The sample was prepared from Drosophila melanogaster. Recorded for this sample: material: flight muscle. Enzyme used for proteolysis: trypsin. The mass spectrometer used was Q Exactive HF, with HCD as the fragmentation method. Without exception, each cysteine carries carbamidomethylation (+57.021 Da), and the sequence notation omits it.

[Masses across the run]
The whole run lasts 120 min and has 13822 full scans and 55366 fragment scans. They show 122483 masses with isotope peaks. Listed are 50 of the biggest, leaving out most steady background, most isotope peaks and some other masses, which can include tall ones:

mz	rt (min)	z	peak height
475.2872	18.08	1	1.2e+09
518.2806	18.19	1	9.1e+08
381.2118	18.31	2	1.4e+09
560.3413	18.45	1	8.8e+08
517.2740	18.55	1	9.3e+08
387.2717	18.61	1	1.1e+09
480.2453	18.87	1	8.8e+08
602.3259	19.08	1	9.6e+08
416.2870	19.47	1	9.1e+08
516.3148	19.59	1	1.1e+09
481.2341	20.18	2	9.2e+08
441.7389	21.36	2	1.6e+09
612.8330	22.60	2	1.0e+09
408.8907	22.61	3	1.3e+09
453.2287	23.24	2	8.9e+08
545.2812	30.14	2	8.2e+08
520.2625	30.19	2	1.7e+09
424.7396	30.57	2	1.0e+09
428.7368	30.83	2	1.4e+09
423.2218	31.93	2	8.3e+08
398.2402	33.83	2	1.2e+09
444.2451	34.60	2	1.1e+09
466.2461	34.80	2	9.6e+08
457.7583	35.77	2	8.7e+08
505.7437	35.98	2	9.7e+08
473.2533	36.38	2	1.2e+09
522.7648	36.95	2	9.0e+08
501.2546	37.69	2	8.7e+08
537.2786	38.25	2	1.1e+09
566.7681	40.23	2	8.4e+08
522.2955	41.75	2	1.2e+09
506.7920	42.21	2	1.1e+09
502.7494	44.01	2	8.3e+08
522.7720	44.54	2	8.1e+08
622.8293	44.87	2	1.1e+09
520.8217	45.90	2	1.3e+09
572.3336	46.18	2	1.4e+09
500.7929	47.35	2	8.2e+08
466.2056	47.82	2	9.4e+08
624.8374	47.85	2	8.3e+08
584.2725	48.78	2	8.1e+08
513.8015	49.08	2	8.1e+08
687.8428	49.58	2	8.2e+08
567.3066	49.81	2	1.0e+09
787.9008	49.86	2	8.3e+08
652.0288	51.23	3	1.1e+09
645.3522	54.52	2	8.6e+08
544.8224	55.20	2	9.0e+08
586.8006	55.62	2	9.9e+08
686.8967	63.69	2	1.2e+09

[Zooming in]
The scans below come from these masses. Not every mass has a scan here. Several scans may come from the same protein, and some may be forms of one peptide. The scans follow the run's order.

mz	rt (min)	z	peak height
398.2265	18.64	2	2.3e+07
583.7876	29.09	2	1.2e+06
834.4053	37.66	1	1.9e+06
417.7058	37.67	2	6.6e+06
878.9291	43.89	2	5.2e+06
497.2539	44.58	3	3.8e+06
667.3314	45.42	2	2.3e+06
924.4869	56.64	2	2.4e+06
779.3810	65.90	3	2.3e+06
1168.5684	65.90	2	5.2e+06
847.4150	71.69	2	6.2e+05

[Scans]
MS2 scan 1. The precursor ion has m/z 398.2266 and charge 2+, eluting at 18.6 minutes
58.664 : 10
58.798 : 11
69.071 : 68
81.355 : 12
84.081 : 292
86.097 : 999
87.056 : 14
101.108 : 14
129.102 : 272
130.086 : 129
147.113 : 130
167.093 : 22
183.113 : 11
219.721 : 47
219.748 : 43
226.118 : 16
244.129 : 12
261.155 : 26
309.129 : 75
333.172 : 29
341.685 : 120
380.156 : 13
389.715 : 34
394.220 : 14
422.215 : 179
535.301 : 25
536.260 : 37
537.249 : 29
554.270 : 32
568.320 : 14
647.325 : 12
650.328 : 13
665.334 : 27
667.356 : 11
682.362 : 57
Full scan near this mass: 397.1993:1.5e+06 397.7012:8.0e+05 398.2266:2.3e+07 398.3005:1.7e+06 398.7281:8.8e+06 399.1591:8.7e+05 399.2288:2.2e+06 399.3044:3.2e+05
Fragment assignments:
84.081 → K-NH3 immonium
87.056 → N immonium
101.108 → a(1)
129.102 → y(1)-H2O
130.086 → y(1)-NH3
147.113 → y(1)
183.113 → b(2)-NH3
244.129 → y(2)-NH3
261.155 → y(2)
389.715 → parent-NH3++
535.301 → b(5)
650.328 → y(6)-NH3
667.356 → y(6)
Leading candidate: KAHTPNK (0.80)
From: Toucan protein (toc, O46112), if the peptide is right

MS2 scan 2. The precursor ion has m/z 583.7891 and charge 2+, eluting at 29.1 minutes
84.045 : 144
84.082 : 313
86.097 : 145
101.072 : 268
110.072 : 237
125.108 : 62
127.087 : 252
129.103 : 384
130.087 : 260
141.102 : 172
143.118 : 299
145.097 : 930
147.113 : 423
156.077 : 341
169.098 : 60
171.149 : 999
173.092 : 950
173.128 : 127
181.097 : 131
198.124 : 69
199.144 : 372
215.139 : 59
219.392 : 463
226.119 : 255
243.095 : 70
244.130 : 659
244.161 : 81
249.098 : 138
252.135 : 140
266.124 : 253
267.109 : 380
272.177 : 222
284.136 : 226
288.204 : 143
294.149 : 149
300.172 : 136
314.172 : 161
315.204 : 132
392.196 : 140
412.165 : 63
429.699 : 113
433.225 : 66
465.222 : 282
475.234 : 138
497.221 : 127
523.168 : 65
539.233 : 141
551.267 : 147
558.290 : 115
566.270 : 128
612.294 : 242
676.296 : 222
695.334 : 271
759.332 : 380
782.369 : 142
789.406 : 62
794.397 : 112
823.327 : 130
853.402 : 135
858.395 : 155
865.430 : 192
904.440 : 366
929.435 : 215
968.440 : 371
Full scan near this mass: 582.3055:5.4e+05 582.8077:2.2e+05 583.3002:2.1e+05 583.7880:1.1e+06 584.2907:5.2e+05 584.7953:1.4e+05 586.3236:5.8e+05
Fragment assignments:
84.082 → K-NH3 immonium
86.097 → L/I immonium
129.103 → y(1)-H2O
130.087 → y(1)-NH3
147.113 → y(1)
171.149 → a(2)
199.144 → b(2)
294.149 → y(2)
314.172 → b(3)
695.334 → y(6)
782.369 → y(7)
789.406 → y(8)-CH4SO
853.402 → y(8)
904.440 → y(9)-CH4SO
968.440 → y(9)
Leading candidate: VVDASNSSIM(ox)K (0.99)
From: IP03290p1 (CG10731-RA, K7SMK4)

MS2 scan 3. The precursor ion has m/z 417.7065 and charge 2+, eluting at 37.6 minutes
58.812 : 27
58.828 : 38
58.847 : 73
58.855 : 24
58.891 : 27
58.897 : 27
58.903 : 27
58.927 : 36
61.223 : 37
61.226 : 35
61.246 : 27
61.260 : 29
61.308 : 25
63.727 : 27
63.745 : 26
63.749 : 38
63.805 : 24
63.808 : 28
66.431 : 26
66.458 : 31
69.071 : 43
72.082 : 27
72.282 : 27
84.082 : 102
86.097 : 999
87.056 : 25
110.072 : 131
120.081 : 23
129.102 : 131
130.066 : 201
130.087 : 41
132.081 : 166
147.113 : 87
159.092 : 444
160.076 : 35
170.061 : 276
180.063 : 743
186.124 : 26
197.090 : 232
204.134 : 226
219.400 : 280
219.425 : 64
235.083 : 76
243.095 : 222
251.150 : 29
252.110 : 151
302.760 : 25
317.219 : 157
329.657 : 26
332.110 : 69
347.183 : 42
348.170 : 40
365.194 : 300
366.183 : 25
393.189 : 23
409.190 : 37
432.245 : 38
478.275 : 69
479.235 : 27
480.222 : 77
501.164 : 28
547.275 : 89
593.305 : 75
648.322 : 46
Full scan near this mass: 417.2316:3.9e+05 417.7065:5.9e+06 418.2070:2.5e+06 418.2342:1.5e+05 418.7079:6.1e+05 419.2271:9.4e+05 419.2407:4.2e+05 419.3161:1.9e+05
Fragment assignments:
84.082 → K-NH3 immonium
86.097 → L/I immonium
129.102 → y(1)-H2O
130.087 → y(1)-NH3
147.113 → y(1)
159.092 → W immonium
186.124 → y(2)-H2O
204.134 → y(2)
317.219 → y(3)
332.110 → int(TDD)
409.190 → parent-NH3++
432.245 → y(4)
547.275 → y(5)
648.322 → y(6)
Leading candidate: WTDDLGK (0.90)
From: Large ribosomal subunit protein uL3 (RpL3, O16797)

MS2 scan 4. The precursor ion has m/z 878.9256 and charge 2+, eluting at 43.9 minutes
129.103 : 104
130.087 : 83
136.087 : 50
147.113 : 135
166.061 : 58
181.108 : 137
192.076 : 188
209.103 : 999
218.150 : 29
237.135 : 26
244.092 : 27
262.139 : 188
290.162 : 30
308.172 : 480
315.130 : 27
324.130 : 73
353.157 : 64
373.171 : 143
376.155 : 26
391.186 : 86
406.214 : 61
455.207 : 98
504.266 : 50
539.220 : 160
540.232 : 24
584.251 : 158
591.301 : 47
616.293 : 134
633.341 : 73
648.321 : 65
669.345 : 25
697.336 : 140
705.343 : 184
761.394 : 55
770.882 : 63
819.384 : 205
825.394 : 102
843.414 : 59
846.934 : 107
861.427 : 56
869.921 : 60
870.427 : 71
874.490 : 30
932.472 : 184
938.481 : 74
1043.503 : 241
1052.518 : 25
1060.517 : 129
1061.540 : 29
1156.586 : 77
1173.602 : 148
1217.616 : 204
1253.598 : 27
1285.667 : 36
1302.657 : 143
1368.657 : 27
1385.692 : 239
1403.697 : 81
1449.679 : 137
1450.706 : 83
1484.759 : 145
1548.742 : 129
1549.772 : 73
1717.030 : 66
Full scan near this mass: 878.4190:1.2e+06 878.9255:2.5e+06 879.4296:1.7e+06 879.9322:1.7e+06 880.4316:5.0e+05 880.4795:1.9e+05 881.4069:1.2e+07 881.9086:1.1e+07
Fragment assignments:
129.103 → y(1)-H2O
130.087 → y(1)-NH3
147.113 → y(1)
181.108 → a(2)
209.103 → b(2)
237.135 → int(HV)
262.139 → y(2)
290.162 → b(3)-H2O
308.172 → b(3)
373.171 → y(3)-H2O
376.155 → int(VM(ox)E)
391.186 → y(3)
455.207 → b(4)
504.266 → y(4)
584.251 → b(5)
591.301 → y(5)
633.341 → b(6)-CH4SO
648.321 → y(6)
669.345 → a(6)
697.336 → b(6)
705.343 → y(7)
761.394 → b(7)-CH4SO
819.384 → y(8)
825.394 → b(7)
843.414 → y(15)++
846.934 → parent-CH4SO++
869.921 → parent-H2O++
870.427 → parent-NH3++
932.472 → y(9)
938.481 → b(8)
1043.503 → y(10)-NH3
1052.518 → b(9)
1060.517 → y(10)
1156.586 → y(11)-NH3
1173.602 → y(11)
1253.598 → b(12)
1302.657 → y(12)
1385.692 → y(13)-CH4SO
1449.679 → y(13)
1484.759 → y(14)-CH4SO
1548.742 → y(14)
Leading candidate: AHVM(ox)EIQLNGGSIEDK (0.90)
From: Large ribosomal subunit protein uL3 (RpL3, O16797)

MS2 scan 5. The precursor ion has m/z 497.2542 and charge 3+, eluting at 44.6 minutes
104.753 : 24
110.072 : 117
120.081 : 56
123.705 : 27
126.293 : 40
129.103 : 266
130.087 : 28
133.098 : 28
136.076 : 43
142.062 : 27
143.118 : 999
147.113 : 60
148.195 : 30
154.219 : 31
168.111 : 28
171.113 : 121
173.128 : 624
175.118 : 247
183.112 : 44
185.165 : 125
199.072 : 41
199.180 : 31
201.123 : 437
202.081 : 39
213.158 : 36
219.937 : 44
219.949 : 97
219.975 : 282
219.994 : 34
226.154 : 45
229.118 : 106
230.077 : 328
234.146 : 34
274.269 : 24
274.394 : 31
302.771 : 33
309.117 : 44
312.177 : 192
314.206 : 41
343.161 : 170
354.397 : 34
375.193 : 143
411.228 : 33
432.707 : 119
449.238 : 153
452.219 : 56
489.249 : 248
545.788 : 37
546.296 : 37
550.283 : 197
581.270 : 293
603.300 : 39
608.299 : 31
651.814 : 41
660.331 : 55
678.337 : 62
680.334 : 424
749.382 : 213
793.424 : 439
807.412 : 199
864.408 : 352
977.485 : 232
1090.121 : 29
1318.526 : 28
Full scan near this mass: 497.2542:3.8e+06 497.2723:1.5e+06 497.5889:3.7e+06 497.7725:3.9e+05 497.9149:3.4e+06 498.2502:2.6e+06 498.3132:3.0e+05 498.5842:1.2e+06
Fragment assignments:
110.072 → H immonium
143.118 → a(2)
171.113 → b(2)
175.118 → y(1)
201.123 → int(DI-CO)
202.081 → int(ND-CO)
229.118 → int(DI)
230.077 → int(ND)
312.177 → y(2)
343.161 → int(LND)
375.193 → y(6)++
432.707 → y(7)++
449.238 → y(3)
489.249 → y(8)++
545.788 → y(9)++
550.283 → y(4)
581.270 → b(11)-NH3++
603.300 → y(10)++
651.814 → y(11)-NH3++
660.331 → y(11)++
678.337 → y(5)
749.382 → y(6)
864.408 → y(7)
977.485 → y(8)
Leading candidate: GLNDILDAQTHHR (0.99)
From: P24-related-1, isoform A (p24-1, Q9VYT6)

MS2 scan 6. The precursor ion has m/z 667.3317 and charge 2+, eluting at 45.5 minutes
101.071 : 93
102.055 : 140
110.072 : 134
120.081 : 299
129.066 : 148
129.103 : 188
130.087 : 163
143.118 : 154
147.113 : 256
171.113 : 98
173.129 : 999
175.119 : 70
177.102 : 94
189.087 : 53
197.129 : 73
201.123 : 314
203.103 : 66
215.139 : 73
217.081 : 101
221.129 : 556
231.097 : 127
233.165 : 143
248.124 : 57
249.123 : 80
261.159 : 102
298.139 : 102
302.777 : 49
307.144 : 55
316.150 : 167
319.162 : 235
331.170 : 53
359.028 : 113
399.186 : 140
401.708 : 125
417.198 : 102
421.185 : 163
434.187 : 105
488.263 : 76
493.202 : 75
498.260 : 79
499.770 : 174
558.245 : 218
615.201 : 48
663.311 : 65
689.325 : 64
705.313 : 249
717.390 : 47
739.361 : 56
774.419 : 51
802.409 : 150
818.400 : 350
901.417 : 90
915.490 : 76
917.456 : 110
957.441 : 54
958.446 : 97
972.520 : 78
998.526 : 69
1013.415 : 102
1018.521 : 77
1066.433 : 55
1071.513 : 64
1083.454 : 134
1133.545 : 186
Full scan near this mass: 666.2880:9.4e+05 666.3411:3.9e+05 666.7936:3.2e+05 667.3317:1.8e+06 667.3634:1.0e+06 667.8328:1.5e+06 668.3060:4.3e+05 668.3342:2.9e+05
Fragment assignments:
110.072 → H immonium
120.081 → F immonium
129.103 → y(1)-H2O
130.087 → y(1)-NH3
147.113 → y(1)
173.129 → a(2)
189.087 → int(DT-CO)
201.123 → b(2)
217.081 → int(DT)
233.165 → int(IF-CO)
261.159 → int(IF)
298.139 → b(3)-H2O
307.144 → y(2)
316.150 → b(3)
399.186 → b(4)-H2O
417.198 → b(4)
421.185 → y(3)
498.260 → b(5)-H2O
558.245 → y(4)
705.313 → y(5)
818.400 → y(6)
1018.521 → y(8)
1133.545 → y(9)
Leading candidate: SIDTVIFHNCK (0.99)
From: IP03290p1 (CG10731-RA, K7SMK4)

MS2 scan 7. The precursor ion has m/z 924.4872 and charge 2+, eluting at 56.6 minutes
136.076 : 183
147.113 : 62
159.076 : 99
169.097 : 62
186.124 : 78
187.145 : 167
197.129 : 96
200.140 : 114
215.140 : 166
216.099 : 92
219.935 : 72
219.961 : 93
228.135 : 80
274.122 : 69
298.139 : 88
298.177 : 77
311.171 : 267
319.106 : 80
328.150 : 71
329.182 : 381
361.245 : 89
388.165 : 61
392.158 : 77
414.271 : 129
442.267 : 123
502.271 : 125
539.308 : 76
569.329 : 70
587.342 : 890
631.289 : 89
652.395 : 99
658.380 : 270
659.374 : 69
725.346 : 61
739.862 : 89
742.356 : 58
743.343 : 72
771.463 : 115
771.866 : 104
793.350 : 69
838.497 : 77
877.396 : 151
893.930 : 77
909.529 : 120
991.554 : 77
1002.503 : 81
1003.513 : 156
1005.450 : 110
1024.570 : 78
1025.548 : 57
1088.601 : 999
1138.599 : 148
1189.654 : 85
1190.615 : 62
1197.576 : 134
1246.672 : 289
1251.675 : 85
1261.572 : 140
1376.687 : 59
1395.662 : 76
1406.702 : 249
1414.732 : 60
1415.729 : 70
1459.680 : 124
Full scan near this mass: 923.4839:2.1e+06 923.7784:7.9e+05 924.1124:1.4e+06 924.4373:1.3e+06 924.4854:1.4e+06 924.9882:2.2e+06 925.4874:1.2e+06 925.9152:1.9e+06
Fragment assignments:
136.076 → Y immonium
147.113 → y(1)
159.076 → int(GT)
169.097 → int(AP)
187.145 → a(2)
197.129 → b(2)-H2O
200.140 → int(NL-CO)
215.140 → b(2)
216.099 → int(TN)
228.135 → int(NL)
274.122 → int(LC)
298.139 → int(APE)
311.171 → b(3)-H2O
319.106 → int(CGT)
328.150 → int(PET)
329.182 → b(3)
361.245 → y(3)
388.165 → int(NLC)
414.271 → a(4)
442.267 → b(4)
502.271 → int(PGYLA)
569.329 → y(5)-H2O
587.342 → y(5)
658.380 → y(6)
742.356 → b(7)-H2O
743.343 → b(7)-NH3
771.463 → y(7)
991.554 → y(9)
1088.601 → y(10)
1189.654 → y(11)
1246.672 → y(12)
1406.702 → y(13)
Leading candidate: LTNLCGTPGYLAPETLK (0.50); ITNLCGTPGYLAPETLK (0.50)
These differ only by I and L, which have the same mass.
From: phosphorylase kinase (PhKgamma, Q9VYV7)

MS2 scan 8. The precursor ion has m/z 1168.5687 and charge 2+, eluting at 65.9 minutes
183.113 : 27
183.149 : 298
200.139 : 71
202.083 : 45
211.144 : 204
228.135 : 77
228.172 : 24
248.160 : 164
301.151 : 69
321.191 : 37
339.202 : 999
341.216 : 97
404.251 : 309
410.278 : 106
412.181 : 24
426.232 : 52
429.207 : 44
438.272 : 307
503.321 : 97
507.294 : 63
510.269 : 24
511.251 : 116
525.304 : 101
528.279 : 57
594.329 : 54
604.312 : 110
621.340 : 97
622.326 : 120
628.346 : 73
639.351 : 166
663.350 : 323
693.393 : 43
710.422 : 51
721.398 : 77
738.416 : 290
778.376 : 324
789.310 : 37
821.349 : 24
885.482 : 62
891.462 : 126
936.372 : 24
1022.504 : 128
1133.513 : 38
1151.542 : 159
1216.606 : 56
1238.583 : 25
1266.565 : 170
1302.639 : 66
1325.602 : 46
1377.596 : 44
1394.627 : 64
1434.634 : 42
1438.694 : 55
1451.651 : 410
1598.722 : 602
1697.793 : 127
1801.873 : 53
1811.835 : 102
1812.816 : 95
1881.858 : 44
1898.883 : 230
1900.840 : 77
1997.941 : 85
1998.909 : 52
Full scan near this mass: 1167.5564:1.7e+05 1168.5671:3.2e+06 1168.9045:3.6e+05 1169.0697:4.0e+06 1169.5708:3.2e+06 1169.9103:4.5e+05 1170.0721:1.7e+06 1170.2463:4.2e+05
Fragment assignments:
183.149 → a(2)
200.139 → int(QV-CO)
202.083 → int(SN)
211.144 → b(2)
228.135 → int(QV)
248.160 → y(2)
301.151 → int(VSN)
321.191 → b(3)-H2O
339.202 → b(3)
341.216 → int(IQV)
404.251 → y(4)
410.278 → a(4)
429.207 → int(QVSN)
438.272 → b(4)
503.321 → y(5)
507.294 → b(5)-H2O
525.304 → b(5)
621.340 → b(6)-H2O
622.326 → b(6)-NH3
639.351 → b(6)
663.350 → y(6)
710.422 → a(7)
721.398 → b(7)-NH3
738.416 → b(7)
778.376 → y(7)
885.482 → b(8)
891.462 → y(8)
1022.504 → y(9)
1151.542 → y(10)
1266.565 → y(11)
1377.596 → y(12)-NH3
1394.627 → y(12)
1434.634 → y(13)-NH3
1451.651 → y(13)
1598.722 → y(14)
1697.793 → y(15)
1811.835 → y(16)
1881.858 → y(17)-NH3
1898.883 → y(17)
1997.941 → y(18)
Leading candidate: PIQVSNVFGQDEMIDCVGVTK (0.99)
From: Large ribosomal subunit protein uL3 (RpL3, O16797)

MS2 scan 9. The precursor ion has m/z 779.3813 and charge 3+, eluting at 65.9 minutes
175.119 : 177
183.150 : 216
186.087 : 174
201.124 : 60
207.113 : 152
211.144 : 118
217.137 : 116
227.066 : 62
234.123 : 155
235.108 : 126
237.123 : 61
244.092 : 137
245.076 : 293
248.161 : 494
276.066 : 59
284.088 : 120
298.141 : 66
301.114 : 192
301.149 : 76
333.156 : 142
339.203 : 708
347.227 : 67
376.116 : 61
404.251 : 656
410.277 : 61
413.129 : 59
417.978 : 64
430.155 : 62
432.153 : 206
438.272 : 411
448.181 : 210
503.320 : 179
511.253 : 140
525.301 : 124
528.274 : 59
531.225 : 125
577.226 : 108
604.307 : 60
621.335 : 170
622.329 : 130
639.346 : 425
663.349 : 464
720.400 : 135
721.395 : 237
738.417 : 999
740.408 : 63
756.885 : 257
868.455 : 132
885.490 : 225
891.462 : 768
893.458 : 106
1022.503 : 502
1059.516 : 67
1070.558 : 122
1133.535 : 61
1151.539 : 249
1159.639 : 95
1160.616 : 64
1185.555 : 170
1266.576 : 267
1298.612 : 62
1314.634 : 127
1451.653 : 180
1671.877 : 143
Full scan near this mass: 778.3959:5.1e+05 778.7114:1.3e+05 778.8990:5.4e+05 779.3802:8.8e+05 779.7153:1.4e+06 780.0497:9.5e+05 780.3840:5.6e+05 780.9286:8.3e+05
The same neutral mass as scan 8, in a different charge state and at about the same time. Shared peaks include scan 8's y(4), y(5), y(6), y(8), y(9), y(10), y(11) and y(13).
Fragment assignments:
183.150 → a(2)
186.087 → int(GQ)
201.124 → int(VT)
211.144 → b(2)
227.066 → int(DE-H2O)
244.092 → int(QD)
245.076 → int(DE)
248.161 → y(2)
276.066 → int(DC)
301.114 → int(GQD)
301.149 → int(VSN)
333.156 → int(FGQ)
339.203 → b(3)
347.227 → y(3)
376.116 → int(DEM)
404.251 → y(4)
410.277 → a(4)
430.155 → int(GQDE)
432.153 → int(DCVG)
438.272 → b(4)
448.181 → int(FGQD)
503.320 → y(5)
525.301 → b(5)
621.335 → b(6)-H2O
639.346 → b(6)
663.349 → y(6)
720.400 → b(7)-H2O
721.395 → b(7)-NH3
738.417 → b(7)
868.455 → b(8)-NH3
885.490 → b(8)
891.462 → y(8)
1022.503 → y(9)
1070.558 → b(10)
1133.535 → y(10)-H2O
1151.539 → y(10)
1266.576 → y(11)
1314.634 → b(12)
1451.653 → y(13)
Leading candidate: PIQVSNVFGQDEMIDCVGVTK (0.99)
From: Large ribosomal subunit protein uL3 (RpL3, O16797)

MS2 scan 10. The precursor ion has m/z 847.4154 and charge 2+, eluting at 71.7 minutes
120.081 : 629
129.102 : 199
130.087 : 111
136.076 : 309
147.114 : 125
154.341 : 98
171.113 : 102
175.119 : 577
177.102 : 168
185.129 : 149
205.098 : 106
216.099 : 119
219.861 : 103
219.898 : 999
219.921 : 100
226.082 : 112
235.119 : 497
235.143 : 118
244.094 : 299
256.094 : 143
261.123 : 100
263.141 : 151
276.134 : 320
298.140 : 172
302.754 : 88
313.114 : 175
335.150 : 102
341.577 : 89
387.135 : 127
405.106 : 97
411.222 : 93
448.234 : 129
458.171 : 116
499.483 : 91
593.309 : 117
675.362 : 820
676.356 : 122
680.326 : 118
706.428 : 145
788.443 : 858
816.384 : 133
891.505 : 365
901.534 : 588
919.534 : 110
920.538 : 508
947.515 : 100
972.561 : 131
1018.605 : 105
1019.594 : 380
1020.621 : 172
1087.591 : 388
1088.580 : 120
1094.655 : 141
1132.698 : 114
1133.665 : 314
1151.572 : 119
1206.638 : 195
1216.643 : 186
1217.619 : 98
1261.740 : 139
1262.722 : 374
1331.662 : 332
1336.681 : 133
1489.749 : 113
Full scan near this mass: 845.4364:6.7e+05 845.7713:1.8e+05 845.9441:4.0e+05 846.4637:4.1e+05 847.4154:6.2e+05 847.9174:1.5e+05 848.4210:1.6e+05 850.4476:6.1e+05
Fragment assignments:
120.081 → F immonium
175.119 → y(1)
177.102 → a(2)
205.098 → b(2)
335.150 → y(2)
448.234 → y(3)
675.362 → y(5)
788.443 → y(6)
901.534 → y(7)
972.561 → y(8)
1087.591 → y(9)
1216.643 → y(10)
1331.662 → y(11)
1489.749 → y(13)
Leading candidate: GFGTDEDALINIICR (0.99)
From: Annexin B11 (AnxB11, Q9VXG4)

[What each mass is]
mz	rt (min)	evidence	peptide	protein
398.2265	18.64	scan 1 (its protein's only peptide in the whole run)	KAHTPNK (uncertain)	toc, if the peptide is right (rests on one peptide)
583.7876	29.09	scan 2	VVDASNSSIM(ox)K	IP03290p1 (K7SMK4)
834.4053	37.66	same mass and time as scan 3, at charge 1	WTDDLGK	RpL3
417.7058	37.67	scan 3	WTDDLGK	RpL3
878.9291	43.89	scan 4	AHVM(ox)EIQLNGGSIEDK	RpL3
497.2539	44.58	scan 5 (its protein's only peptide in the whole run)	GLNDILDAQTHHR	p24-1 (rests on one peptide)
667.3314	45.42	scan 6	SIDTVIFHNCK	IP03290p1 (K7SMK4)
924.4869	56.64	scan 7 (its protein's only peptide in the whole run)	LTNLCGTPGYLAPETLK (I or L uncertain)	PhKgamma (rests on one peptide)
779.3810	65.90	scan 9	PIQVSNVFGQDEMIDCVGVTK	RpL3
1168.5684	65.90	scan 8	PIQVSNVFGQDEMIDCVGVTK	RpL3
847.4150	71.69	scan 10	GFGTDEDALINIICR	AnxB11

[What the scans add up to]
- Scans 2 and 6: 2 peptides of IP03290p1 (CG10731-RA, K7SMK4). These scans cover residues 99-109 and 120-130 of its 215 residues.
- Scans 3, 4, 8 and 9: 3 peptides of Large ribosomal subunit protein uL3 (RpL3, O16797). These scans cover residues 137-143, 178-193 and 204-224 of its 416 residues.